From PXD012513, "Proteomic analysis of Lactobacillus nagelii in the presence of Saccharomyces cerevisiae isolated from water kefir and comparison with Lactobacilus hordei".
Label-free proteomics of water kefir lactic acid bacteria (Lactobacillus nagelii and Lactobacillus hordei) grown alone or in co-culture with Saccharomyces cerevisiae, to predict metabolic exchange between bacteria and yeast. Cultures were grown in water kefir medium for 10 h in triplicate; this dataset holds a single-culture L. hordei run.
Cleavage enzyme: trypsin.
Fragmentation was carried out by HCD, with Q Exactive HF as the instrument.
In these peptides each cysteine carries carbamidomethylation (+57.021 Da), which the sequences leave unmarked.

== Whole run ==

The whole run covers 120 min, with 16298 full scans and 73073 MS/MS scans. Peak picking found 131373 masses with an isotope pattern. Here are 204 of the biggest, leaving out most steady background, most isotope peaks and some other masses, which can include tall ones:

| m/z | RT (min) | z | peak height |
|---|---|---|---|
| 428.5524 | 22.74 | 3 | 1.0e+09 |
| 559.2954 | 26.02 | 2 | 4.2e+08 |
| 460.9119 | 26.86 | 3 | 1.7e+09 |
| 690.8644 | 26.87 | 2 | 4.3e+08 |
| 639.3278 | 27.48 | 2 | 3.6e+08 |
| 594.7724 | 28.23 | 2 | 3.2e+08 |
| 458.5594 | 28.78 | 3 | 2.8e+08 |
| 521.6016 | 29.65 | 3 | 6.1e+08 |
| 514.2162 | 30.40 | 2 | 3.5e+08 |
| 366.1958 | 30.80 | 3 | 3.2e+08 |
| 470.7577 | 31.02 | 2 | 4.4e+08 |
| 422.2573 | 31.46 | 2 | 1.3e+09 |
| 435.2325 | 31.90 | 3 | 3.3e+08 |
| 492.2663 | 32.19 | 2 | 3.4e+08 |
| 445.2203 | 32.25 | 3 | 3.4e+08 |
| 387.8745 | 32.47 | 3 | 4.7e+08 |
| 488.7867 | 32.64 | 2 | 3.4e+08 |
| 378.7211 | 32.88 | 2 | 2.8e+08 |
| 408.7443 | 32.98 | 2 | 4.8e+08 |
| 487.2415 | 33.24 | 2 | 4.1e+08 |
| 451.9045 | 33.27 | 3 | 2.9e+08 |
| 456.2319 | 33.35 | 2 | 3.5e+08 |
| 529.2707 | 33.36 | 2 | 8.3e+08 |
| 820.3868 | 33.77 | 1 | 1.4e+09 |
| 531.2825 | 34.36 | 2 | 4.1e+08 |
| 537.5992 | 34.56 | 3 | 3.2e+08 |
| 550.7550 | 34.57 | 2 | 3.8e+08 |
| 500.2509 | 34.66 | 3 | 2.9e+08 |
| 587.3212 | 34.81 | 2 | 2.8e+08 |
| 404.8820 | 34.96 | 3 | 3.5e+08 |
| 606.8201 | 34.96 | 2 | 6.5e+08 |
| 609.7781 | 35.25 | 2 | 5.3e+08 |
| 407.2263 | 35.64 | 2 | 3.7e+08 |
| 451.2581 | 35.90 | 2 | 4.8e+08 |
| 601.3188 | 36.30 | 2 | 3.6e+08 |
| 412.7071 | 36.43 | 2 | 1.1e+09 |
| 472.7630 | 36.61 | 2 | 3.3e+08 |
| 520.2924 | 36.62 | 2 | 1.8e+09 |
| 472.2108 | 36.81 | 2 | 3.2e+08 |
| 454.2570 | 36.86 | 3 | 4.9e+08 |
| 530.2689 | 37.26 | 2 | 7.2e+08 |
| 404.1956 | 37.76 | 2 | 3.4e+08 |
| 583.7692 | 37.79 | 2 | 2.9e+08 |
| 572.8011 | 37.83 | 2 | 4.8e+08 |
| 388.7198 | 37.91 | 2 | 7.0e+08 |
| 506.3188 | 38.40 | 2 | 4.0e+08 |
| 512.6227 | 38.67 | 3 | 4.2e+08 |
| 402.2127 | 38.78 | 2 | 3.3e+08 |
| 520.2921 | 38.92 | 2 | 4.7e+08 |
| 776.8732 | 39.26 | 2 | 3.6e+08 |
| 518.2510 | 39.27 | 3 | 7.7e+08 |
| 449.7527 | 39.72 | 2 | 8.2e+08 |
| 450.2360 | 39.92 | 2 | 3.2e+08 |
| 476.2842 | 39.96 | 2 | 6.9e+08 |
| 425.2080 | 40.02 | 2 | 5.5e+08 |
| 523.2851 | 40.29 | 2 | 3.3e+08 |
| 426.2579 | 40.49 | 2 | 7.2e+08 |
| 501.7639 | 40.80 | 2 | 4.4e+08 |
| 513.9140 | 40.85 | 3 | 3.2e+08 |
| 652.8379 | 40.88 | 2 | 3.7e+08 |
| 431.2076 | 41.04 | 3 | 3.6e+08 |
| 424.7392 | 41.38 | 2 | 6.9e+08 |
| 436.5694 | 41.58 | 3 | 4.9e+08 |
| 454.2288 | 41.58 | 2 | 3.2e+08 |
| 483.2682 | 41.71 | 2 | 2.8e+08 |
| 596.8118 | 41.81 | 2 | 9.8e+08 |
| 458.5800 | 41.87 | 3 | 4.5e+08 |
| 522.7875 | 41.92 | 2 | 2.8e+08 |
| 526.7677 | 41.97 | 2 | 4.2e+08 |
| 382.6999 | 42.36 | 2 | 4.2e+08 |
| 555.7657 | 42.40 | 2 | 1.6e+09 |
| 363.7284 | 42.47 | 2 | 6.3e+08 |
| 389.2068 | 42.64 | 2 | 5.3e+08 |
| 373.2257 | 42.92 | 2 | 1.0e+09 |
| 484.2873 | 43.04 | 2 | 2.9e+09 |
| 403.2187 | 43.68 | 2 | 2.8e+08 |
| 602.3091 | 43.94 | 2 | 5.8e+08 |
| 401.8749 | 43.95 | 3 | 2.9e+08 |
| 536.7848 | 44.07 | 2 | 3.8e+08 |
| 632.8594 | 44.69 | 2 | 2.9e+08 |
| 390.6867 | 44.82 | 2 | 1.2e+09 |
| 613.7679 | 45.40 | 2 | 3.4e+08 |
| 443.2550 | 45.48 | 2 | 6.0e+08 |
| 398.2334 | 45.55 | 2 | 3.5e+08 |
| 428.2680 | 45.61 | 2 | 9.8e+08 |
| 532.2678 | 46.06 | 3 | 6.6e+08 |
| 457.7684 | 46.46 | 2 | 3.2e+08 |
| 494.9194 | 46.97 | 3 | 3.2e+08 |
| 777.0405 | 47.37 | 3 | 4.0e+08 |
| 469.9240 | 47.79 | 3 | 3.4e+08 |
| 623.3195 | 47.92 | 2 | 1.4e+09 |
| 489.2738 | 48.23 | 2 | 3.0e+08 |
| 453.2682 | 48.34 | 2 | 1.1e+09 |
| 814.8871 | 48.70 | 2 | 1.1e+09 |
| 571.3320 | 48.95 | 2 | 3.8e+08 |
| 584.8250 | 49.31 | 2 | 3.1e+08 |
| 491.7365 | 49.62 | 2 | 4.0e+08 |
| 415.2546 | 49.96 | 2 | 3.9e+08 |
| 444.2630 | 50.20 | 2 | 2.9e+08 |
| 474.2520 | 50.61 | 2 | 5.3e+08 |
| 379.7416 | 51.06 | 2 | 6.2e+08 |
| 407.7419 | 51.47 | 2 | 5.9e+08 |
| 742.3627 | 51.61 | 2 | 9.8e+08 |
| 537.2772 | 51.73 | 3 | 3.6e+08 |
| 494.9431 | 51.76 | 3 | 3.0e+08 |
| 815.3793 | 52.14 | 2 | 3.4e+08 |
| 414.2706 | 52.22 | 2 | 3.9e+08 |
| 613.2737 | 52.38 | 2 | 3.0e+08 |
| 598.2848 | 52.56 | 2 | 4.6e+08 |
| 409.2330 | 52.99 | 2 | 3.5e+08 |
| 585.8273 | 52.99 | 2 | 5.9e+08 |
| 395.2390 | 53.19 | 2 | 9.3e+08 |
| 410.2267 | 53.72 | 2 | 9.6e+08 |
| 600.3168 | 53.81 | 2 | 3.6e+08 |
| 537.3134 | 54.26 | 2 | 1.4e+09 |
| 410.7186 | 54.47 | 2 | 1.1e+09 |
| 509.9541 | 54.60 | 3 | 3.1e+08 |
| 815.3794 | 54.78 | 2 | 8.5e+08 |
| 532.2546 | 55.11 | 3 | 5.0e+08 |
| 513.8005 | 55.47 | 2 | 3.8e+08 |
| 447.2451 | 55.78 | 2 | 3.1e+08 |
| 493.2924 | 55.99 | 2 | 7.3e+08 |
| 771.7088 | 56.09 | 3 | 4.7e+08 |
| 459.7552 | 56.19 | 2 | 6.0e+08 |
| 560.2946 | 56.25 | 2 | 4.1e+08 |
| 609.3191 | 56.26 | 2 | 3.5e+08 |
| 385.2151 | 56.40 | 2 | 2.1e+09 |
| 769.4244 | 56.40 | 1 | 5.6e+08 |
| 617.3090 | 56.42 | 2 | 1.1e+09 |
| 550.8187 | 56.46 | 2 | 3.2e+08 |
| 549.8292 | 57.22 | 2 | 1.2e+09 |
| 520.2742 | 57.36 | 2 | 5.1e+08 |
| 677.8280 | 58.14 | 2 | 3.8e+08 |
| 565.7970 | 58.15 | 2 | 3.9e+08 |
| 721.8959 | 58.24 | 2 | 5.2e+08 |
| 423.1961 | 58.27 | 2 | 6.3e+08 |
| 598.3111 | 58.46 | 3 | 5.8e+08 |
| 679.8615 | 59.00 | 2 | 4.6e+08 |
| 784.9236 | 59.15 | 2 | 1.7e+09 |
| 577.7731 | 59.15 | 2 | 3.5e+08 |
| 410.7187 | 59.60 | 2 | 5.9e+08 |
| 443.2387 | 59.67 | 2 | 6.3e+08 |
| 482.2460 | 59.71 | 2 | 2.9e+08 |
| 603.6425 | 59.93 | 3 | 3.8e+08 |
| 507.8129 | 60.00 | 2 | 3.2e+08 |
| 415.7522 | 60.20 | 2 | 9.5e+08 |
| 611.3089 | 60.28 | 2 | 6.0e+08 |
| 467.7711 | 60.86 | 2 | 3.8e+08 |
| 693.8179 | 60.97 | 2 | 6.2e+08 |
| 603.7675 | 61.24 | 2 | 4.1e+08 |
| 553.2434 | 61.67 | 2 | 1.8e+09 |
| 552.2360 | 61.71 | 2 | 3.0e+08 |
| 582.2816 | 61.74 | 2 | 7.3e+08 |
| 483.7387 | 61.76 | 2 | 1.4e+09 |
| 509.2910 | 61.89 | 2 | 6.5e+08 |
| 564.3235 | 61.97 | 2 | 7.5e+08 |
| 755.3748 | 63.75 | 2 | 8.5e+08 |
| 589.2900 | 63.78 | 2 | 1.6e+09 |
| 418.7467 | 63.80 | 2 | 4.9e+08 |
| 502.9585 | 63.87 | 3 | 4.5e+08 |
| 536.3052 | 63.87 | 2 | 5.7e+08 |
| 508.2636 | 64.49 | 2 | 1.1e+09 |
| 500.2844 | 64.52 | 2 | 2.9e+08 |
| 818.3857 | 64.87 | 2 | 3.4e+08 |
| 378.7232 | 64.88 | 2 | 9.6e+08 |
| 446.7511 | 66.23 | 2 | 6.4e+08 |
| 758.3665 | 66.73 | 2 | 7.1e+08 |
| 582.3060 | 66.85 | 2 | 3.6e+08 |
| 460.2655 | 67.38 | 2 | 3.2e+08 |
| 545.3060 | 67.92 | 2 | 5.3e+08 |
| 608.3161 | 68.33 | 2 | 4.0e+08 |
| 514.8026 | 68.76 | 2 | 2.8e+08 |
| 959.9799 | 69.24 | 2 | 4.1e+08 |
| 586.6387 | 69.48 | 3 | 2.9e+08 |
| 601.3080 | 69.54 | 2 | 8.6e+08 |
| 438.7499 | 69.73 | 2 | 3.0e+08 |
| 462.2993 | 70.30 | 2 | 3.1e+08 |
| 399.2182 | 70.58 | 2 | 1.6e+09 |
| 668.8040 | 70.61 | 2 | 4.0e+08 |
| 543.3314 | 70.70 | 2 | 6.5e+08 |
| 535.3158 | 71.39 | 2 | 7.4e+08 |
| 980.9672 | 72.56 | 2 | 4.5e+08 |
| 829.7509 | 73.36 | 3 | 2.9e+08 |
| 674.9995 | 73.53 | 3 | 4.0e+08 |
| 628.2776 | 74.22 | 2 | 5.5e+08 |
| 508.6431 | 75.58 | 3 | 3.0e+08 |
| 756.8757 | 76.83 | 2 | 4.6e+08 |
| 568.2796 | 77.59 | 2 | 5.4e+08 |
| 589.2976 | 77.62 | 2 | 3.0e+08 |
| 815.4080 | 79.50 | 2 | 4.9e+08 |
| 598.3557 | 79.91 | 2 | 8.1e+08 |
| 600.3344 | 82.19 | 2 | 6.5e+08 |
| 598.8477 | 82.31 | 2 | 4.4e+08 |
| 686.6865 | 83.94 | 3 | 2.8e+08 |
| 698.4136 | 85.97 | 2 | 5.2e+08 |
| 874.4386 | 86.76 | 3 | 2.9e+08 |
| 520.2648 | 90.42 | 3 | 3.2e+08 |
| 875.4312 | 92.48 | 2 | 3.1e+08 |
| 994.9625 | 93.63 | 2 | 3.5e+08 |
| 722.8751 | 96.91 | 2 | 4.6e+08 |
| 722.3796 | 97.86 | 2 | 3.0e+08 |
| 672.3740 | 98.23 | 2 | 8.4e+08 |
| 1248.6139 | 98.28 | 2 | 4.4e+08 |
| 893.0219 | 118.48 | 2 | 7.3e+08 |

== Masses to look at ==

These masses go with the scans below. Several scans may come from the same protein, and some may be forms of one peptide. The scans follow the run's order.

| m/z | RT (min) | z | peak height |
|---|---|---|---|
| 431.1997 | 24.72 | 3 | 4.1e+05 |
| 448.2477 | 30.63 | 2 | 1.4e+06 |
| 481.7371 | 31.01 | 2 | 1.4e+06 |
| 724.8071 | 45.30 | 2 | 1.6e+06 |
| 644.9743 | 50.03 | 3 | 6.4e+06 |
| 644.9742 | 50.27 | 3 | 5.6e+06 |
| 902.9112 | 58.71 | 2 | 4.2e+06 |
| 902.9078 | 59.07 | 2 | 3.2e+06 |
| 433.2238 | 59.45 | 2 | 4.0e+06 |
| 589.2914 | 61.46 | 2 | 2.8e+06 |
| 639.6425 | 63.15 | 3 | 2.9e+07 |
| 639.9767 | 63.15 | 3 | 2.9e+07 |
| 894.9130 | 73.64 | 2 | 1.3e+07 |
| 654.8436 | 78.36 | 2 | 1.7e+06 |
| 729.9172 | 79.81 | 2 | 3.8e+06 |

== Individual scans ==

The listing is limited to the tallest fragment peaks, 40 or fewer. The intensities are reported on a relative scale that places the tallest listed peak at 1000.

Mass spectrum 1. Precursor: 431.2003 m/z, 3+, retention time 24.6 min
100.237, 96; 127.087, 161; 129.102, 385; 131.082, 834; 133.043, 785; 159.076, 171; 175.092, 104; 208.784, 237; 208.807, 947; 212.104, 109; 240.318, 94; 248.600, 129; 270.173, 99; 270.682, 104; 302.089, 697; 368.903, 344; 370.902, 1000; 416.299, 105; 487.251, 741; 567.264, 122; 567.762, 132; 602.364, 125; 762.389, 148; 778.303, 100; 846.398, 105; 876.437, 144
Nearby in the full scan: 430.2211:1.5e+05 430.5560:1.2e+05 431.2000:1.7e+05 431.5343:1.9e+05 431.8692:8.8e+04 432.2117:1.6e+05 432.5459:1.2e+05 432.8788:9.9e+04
Candidates:
#1 SACPNCGELRK - 0.99
From: Large ribosomal subunit protein bL32 (rpmF, A0A3Q8CXT8, Liquorilactobacillus hordei)
Peak identities: y1-H2O 129.10, a2 131.08, imm C(cam) 133.04, b2 159.08, y3 416.30, y8 2+ 487.25, y9 2+ 567.26, y9 2+ iso1 567.76, y5 602.36, y6 762.39, y7 876.44

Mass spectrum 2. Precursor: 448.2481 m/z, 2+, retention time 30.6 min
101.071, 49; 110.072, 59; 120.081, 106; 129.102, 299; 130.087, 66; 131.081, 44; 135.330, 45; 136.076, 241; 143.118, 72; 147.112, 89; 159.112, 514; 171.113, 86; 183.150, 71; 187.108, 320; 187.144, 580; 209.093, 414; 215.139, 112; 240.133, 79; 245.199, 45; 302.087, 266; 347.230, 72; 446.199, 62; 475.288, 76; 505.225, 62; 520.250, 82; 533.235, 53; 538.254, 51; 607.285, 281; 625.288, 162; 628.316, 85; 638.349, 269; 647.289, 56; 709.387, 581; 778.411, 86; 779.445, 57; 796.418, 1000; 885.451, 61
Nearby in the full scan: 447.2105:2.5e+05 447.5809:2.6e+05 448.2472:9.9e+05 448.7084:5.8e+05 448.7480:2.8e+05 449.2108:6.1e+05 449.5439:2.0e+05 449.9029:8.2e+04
Candidates:
#1 VSAYQTVK - 0.99
From: Orotidine 5'-phosphate decarboxylase (pyrF, A0A3Q8CLM2, Liquorilactobacillus hordei)
Peak identities: imm Q 101.07, y1-H2O 129.10, y1-NH3 130.09, imm Y 136.08, y1 147.11, a2 159.11, b2 187.11, b3-H2O 240.13, y3 347.23, y4 475.29, y5 638.35, y6 709.39, y7-H2O 778.41, y7 796.42

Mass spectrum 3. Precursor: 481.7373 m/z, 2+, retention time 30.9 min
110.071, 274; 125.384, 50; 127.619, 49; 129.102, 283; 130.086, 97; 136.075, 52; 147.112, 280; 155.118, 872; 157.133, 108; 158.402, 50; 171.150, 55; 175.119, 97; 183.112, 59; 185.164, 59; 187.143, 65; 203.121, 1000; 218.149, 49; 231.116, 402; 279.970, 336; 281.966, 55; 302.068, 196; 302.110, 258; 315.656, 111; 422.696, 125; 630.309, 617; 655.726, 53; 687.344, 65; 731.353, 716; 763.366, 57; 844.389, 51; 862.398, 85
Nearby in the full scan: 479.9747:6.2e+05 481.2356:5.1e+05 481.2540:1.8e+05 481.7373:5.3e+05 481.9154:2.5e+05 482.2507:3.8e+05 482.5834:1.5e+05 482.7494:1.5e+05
Candidates:
#1 VMTPDEAAK selected as M+1 - 0.99
From: Orotidine 5'-phosphate decarboxylase (pyrF, A0A3Q8CLM2, Liquorilactobacillus hordei)
Peak identities: y1-H2O 129.10, y1-NH3 130.09, y1 147.11, a2 203.12, y2 218.15, b2 231.12, y6 2+ 315.66, y8-H2O 2+ 422.70, y6 630.31, y7 731.35, y8-H2O 844.39, y8 862.40

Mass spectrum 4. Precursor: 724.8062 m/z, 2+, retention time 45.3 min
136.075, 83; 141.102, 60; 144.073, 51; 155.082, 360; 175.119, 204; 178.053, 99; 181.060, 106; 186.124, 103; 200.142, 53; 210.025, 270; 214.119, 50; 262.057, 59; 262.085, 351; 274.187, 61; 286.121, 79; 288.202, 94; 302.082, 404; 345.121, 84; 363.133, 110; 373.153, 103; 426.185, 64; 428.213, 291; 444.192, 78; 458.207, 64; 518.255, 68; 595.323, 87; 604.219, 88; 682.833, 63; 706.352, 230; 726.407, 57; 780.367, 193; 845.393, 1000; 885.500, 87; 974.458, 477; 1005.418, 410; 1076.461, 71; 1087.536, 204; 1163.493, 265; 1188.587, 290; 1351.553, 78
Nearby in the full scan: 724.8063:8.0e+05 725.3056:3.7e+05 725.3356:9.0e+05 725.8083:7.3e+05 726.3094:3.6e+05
Candidates:
#1 PGMSACPNCGELR - 0.99
From: Large ribosomal subunit protein bL32 (rpmF, A0A3Q8CXT8, Liquorilactobacillus hordei)
Peak identities: b2 155.08, y1 175.12, b3 286.12, y2 288.20, b4 373.15, b5 444.19, b6 604.22, y7 845.39, y8 1005.42, y9 1076.46, y10 1163.49, y12 1351.55

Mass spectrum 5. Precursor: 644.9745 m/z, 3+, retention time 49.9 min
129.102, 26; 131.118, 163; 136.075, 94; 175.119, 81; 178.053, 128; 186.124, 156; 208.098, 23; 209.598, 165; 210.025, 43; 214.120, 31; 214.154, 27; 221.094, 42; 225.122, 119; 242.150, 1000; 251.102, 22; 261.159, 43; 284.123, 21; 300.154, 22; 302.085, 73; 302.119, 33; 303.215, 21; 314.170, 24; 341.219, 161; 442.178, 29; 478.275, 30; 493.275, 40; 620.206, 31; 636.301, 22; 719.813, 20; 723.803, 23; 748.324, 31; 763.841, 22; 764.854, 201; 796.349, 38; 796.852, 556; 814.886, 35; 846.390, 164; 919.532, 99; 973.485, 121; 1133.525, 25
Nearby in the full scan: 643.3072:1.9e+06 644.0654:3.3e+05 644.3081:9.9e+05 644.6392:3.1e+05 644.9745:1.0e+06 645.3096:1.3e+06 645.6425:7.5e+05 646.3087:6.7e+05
Candidates:
#1 LQVPGM[Oxidation]SACPNCGELRK - 0.90
From: Large ribosomal subunit protein bL32 (rpmF, A0A3Q8CXT8, Liquorilactobacillus hordei)
Peak identities: y1-H2O 129.10, a2 214.15, b2-NH3 225.12, b2 242.15, internal-GEL 300.15, internal-PGM[Oxidation] 302.12, y2 303.22, b3 341.22, b5-NH3 478.28, y12 2+ 719.81, y13 2+ 748.32, y14-CH4SO 2+ 764.85, y14 2+ 796.85, y15 2+ 846.39, y8 973.49, y9 1133.53

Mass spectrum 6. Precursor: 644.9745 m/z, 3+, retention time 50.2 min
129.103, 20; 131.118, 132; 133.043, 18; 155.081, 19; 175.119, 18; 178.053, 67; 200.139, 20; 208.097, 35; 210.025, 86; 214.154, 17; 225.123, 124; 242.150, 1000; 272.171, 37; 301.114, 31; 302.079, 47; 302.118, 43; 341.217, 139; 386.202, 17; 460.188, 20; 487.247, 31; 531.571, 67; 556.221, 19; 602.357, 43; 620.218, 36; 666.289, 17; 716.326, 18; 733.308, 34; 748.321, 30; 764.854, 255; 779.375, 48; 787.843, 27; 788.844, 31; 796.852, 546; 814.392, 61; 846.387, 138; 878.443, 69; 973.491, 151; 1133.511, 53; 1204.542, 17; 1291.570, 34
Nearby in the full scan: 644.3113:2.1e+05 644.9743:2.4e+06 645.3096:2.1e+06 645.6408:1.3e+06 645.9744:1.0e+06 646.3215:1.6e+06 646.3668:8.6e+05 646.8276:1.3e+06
The same precursor as scan 5 and at about the same time. The peaks in common include that scan's b2, b3, y8, y9, y13 2+, y14 2+ and y15 2+.
Candidates:
#1 LQVPGM[Oxidation]SACPNCGELRK - 0.99
From: Large ribosomal subunit protein bL32 (rpmF, A0A3Q8CXT8, Liquorilactobacillus hordei)
Peak identities: y1-H2O 129.10, imm C(cam) 133.04, internal-PG 155.08, y3-NH3 2+ 200.14, a2 214.15, b2-NH3 225.12, b2 242.15, internal-PGM[Oxidation] 302.12, b3 341.22, internal-CGEL 460.19, y8 2+ 487.25, y14 3+ 531.57, y5 602.36, internal-PGM[Oxidation]SAC 620.22, y13-CH4SO 2+ 716.33, y13 2+ 748.32, y14-CH4SO 2+ 764.85, y14-H2O 2+ 787.84, y14 2+ 796.85, y15 2+ 846.39, y8 973.49, y9 1133.51, y10 1204.54, y11 1291.57

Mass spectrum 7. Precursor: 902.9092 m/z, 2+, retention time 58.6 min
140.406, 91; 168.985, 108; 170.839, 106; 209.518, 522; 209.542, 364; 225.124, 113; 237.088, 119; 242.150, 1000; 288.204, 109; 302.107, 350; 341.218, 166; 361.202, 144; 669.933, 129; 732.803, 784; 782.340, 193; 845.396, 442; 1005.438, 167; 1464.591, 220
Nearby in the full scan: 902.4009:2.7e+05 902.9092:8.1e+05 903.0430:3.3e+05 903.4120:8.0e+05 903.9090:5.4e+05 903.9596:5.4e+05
Against scan 5, this peptide measures about 128.10 Da lighter. Shared peaks include that scan's b2 and b3. Moved by the same mass, divided by the ion's charge: that scan's y8 to 845.40 (y7 here), y9 to 1005.44 (y8 here), y14 2+ to 732.80 (y13 2+ here), y15 2+ to 782.34 (y14 2+ here).
Candidates:
#1 LQVPGM[Oxidation]SACPNCGELR - 0.90
From: Large ribosomal subunit protein bL32 (rpmF, A0A3Q8CXT8, Liquorilactobacillus hordei)
Peak identities: b2-NH3 225.12, b2 242.15, y2 288.20, b3 341.22, y13 2+ 732.80, y14 2+ 782.34, y7 845.40, y8 1005.44, y13 1464.59

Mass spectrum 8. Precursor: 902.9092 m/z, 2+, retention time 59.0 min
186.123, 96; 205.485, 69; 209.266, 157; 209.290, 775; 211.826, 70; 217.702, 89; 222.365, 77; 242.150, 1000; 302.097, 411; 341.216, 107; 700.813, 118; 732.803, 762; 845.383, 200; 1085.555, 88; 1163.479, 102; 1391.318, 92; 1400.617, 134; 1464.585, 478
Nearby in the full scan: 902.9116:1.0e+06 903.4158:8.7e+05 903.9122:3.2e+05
Same precursor as scan 7 and at about the same time. The peaks in common include scan 7's b2, b3, y7, y13 and y13 2+.
Candidates:
#1 LQVPGM[Oxidation]SACPNCGELR - 0.90
From: Large ribosomal subunit protein bL32 (rpmF, A0A3Q8CXT8, Liquorilactobacillus hordei)
Peak identities: b2 242.15, b3 341.22, y13 2+ 732.80, y7 845.38, y10 1163.48, y13 1464.59

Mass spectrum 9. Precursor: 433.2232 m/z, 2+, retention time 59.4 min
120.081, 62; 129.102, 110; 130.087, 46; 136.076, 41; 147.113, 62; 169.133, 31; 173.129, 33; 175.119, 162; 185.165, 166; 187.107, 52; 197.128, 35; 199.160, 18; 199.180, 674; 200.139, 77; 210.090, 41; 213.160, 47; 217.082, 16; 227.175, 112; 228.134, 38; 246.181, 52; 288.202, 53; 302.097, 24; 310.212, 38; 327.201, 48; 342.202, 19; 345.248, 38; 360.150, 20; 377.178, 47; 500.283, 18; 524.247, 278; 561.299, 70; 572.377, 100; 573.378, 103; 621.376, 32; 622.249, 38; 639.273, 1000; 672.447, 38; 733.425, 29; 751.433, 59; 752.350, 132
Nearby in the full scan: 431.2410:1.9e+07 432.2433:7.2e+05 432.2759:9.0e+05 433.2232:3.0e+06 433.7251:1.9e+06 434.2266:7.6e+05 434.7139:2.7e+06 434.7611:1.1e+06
Candidates:
#1 LLDFSDR - 0.95
From: Respiration factor 2 (RSF2, P46974, Saccharomyces cerevisiae)
Peak identities: imm F 120.08, y1 175.12, a2 199.18, b2 227.18, b3 342.20, y3-NH3 360.15, y3 377.18, y4 524.25, y5-NH3 622.25, y5 639.27, y6 752.35

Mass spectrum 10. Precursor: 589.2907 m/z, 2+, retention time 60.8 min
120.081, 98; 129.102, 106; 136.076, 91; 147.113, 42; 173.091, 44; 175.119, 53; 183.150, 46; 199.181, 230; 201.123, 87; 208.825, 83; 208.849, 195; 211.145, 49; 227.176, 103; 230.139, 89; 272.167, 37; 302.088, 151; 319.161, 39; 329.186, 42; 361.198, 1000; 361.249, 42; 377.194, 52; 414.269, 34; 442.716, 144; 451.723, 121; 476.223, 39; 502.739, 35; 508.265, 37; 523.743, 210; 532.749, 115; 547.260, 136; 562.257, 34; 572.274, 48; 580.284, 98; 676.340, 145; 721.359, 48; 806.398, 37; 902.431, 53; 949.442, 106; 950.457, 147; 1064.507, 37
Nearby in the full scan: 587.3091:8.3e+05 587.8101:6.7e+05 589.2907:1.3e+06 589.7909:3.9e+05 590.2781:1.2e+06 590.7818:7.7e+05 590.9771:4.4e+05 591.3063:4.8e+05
Candidates: unidentified

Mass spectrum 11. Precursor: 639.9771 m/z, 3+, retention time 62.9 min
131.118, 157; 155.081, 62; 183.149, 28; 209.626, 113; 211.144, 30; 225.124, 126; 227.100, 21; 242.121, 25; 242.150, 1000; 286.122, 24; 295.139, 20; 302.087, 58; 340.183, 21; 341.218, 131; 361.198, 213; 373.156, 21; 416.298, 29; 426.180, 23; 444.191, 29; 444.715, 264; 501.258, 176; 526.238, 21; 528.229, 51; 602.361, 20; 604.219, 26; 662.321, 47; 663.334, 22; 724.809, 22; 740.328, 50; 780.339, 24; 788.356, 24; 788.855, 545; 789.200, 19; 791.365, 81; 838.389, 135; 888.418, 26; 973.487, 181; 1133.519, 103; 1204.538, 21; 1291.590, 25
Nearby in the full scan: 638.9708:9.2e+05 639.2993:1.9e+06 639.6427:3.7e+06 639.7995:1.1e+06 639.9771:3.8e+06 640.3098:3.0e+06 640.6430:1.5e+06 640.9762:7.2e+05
Candidates:
#1 LQVPGMSACPNCGELRK selected as M+1 - 0.99
From: Large ribosomal subunit protein bL32 (rpmF, A0A3Q8CXT8, Liquorilactobacillus hordei)
Peak identities: internal-PG 155.08, b2-NH3 225.12, b2 242.15, internal-PGM 286.12, b3 341.22, internal-PGMS 373.16, y3 416.30, internal-PGMSA 444.19, y14 3+ 526.24, y5 602.36, internal-PGMSAC 604.22, y13 2+ 740.33, y14-NH3 2+ 780.34, y14 2+ 788.86, y15 2+ 838.39, y8 973.49, y9 1133.52, y11 1291.59

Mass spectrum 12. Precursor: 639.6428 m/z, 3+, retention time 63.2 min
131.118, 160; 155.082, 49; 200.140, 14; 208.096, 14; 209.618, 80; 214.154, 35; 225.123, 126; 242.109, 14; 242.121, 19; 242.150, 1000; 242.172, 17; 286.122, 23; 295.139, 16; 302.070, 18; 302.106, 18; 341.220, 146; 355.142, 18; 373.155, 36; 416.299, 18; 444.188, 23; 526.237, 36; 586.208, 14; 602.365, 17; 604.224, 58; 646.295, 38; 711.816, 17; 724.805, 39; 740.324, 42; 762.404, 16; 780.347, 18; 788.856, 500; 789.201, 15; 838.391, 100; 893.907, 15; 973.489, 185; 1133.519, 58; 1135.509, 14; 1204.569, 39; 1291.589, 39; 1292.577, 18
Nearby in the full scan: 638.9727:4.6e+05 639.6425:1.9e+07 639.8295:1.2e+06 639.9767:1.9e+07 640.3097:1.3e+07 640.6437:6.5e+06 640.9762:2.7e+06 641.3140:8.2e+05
Relative to scan 5, the neutral mass is about 16.00 Da lighter. Recurring here: that scan's b2, b3, y8 and y9. Shifted by that mass, divided by the ion's charge: scan 5's y12 2+ to 711.82, y13 2+ to 740.32, y14 2+ to 788.86, y15 2+ to 838.39.
Candidates:
#1 LQVPGMSACPNCGELRK - 0.99
From: Large ribosomal subunit protein bL32 (rpmF, A0A3Q8CXT8, Liquorilactobacillus hordei)
Peak identities: internal-PG 155.08, y3-NH3 2+ 200.14, a2 214.15, b2-NH3 225.12, b2 242.15, internal-PGM 286.12, b3 341.22, internal-PGMS 373.16, y3 416.30, internal-PGMSA 444.19, y14 3+ 526.24, y5 602.37, internal-PGMSAC 604.22, y11 2+ 646.30, y12 2+ 711.82, y13 2+ 740.32, y14-NH3 2+ 780.35, y14 2+ 788.86, y15 2+ 838.39, y16-NH3 2+ 893.91, y8 973.49, y9 1133.52, y10 1204.57, y11 1291.59

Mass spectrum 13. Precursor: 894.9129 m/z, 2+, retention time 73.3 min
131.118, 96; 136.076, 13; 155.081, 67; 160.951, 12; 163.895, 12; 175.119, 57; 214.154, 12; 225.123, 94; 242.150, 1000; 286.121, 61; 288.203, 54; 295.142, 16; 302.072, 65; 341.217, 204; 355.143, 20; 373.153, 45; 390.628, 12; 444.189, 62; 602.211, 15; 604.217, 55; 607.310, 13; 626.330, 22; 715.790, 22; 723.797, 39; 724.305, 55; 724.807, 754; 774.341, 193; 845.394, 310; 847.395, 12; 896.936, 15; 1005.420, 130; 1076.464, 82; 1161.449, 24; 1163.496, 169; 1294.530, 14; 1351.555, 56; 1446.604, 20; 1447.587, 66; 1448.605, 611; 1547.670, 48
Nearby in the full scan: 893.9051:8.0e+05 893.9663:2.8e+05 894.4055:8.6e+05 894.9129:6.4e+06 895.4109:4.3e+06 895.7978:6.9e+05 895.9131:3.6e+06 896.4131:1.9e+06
Against scan 7, this peptide measures about 15.99 Da lighter. Recurring here: scan 7's b2, b3, y2, y7 and y8. Shifted by that mass, divided by the ion's charge: scan 7's y13 to 1448.61, y13 2+ to 724.81, y14 2+ to 774.34.
Candidates:
#1 LQVPGMSACPNCGELR - 0.99
From: Large ribosomal subunit protein bL32 (rpmF, A0A3Q8CXT8, Liquorilactobacillus hordei)
Peak identities: internal-PG 155.08, y1 175.12, a2 214.15, b2-NH3 225.12, b2 242.15, internal-PGM 286.12, y2 288.20, b3 341.22, internal-PGMS 373.15, internal-PGMSA 444.19, internal-PGMSAC 604.22, b6 626.33, y13 2+ 724.81, y14 2+ 774.34, y7 845.39, y8 1005.42, y9 1076.46, y10 1163.50, y11 1294.53, y12 1351.56, y13 1448.61, y14 1547.67

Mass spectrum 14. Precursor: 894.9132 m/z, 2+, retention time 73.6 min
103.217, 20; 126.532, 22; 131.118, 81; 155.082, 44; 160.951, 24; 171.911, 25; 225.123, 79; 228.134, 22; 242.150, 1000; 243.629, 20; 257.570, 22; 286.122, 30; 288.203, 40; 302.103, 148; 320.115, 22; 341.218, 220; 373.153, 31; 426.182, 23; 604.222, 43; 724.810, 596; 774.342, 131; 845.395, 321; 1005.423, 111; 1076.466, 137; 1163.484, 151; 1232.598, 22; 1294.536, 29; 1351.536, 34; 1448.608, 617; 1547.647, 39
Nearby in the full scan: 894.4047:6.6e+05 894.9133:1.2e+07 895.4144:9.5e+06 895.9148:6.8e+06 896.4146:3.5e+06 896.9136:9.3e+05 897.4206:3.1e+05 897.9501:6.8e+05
The same precursor as scan 13 and at about the same time. Shared peaks include scan 13's y7, y8, y9, y10, y11, y13, y13 2+ and y14 2+.
Candidates:
#1 LQVPGMSACPNCGELR - 0.99
From: Large ribosomal subunit protein bL32 (rpmF, A0A3Q8CXT8, Liquorilactobacillus hordei)
Peak identities: internal-PG 155.08, b2-NH3 225.12, internal-QV 228.13, b2 242.15, internal-PGM 286.12, y2 288.20, b3 341.22, internal-PGMS 373.15, internal-PGMSAC 604.22, y13 2+ 724.81, y14 2+ 774.34, y7 845.40, y8 1005.42, y9 1076.47, y10 1163.48, y11 1294.54, y13 1448.61

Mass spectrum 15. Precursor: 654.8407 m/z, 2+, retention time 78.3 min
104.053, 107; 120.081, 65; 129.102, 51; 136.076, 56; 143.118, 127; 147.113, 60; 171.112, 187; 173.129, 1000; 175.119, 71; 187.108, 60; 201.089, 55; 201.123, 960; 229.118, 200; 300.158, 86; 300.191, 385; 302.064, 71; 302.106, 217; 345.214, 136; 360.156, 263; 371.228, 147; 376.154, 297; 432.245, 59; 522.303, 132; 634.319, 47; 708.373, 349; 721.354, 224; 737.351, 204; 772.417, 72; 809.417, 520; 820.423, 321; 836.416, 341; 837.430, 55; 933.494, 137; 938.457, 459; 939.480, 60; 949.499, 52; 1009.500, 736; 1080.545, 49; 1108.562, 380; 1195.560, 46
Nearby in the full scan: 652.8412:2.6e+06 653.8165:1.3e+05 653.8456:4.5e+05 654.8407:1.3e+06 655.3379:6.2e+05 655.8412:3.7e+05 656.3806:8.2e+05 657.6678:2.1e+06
Candidates:
#1 SIVAETGESFLR - 0.99
From: Orotidine 5'-phosphate decarboxylase (pyrF, A0A3Q8CLM2, Liquorilactobacillus hordei)
Peak identities: imm F 120.08, internal-VA-CO 143.12, internal-VA 171.11, a2 173.13, y1 175.12, b2 201.12, internal-VAE 300.16, b3 300.19, b4 371.23, y4 522.30, y5-NH3 634.32, y6 708.37, y7 809.42, y8 938.46, y9 1009.50, y10 1108.56

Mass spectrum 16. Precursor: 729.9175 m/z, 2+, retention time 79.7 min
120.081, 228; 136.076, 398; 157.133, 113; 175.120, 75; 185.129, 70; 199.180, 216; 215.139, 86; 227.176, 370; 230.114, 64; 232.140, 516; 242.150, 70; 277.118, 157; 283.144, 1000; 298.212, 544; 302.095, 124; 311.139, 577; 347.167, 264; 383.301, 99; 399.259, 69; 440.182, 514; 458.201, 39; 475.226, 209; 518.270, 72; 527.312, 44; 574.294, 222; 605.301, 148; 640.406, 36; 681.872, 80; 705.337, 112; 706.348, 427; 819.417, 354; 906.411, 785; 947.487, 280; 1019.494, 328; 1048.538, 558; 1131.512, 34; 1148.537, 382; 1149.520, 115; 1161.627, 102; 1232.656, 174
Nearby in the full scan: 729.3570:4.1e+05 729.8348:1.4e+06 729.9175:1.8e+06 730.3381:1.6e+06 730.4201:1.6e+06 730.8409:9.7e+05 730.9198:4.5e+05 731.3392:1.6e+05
Candidates:
#1 LLAITQLTSTNQR - 0.99
From: Orotidine 5'-phosphate decarboxylase (pyrF, A0A3Q8CLM2, Liquorilactobacillus hordei)
Peak identities: y1 175.12, a2 199.18, b2 227.18, b3 298.21, internal-LAIT 399.26, y4 518.27, y5 605.30, b6 640.41, y6 706.35, y8 947.49, y9 1048.54, y10 1161.63, y11 1232.66

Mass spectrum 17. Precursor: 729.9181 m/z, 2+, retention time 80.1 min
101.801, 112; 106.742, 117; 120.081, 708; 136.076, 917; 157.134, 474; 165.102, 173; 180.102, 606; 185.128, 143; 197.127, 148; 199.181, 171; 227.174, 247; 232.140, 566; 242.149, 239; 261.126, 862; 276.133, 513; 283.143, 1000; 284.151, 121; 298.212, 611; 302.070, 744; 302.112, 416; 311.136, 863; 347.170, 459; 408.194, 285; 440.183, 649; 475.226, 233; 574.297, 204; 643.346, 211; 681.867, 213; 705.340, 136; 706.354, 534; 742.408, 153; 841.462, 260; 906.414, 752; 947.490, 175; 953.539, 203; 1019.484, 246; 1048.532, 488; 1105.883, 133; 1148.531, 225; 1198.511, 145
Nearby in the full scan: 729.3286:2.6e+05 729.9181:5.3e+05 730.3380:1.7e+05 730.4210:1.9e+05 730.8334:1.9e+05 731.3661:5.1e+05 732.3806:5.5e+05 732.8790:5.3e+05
The same precursor as scan 16 and at about the same time. Recurring here: scan 16's b2, b3, y6, y8 and y9.
Candidates:
#1 LLAITQLTSTNQR - 0.90
From: Orotidine 5'-phosphate decarboxylase (pyrF, A0A3Q8CLM2, Liquorilactobacillus hordei)
Peak identities: a2 199.18, b2 227.17, b3 298.21, y6 706.35, y8 947.49, y9 1048.53

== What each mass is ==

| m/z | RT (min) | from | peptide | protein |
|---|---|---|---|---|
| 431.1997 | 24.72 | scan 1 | SACPNCGELRK | rpmF |
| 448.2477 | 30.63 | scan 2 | VSAYQTVK | pyrF |
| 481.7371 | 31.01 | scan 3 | VMTPDEAAK selected as M+1 | pyrF |
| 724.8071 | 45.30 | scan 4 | PGMSACPNCGELR | rpmF |
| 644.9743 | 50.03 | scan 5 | LQVPGM[Oxidation]SACPNCGELRK | rpmF |
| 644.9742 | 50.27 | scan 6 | LQVPGM[Oxidation]SACPNCGELRK | rpmF |
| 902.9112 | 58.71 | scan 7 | LQVPGM[Oxidation]SACPNCGELR | rpmF |
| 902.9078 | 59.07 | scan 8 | LQVPGM[Oxidation]SACPNCGELR | rpmF |
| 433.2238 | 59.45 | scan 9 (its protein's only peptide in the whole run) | LLDFSDR | RSF2 (rests on one peptide) |
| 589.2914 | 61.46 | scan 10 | unknown | - |
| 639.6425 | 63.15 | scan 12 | LQVPGMSACPNCGELRK | rpmF |
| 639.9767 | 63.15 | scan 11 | LQVPGMSACPNCGELRK selected as M+1 | rpmF |
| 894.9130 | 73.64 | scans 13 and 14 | LQVPGMSACPNCGELR | rpmF |
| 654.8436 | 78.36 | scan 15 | SIVAETGESFLR | pyrF |
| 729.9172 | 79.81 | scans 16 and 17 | LLAITQLTSTNQR | pyrF |

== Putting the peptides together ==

- Scans 1, 4, 5, 6, 7, 8, 11, 12, 13 and 14: 4 peptides of Large ribosomal subunit protein bL32 (rpmF, A0A3Q8CXT8, Liquorilactobacillus hordei). These scans cover residues 22-38 of its 58 residues.
- Scans 2, 3, 15, 16 and 17: 4 peptides of Orotidine 5'-phosphate decarboxylase (pyrF, A0A3Q8CLM2, Liquorilactobacillus hordei). These scans cover residues 116-128, 168-179, 197-205 and 224-231 of its 238 residues.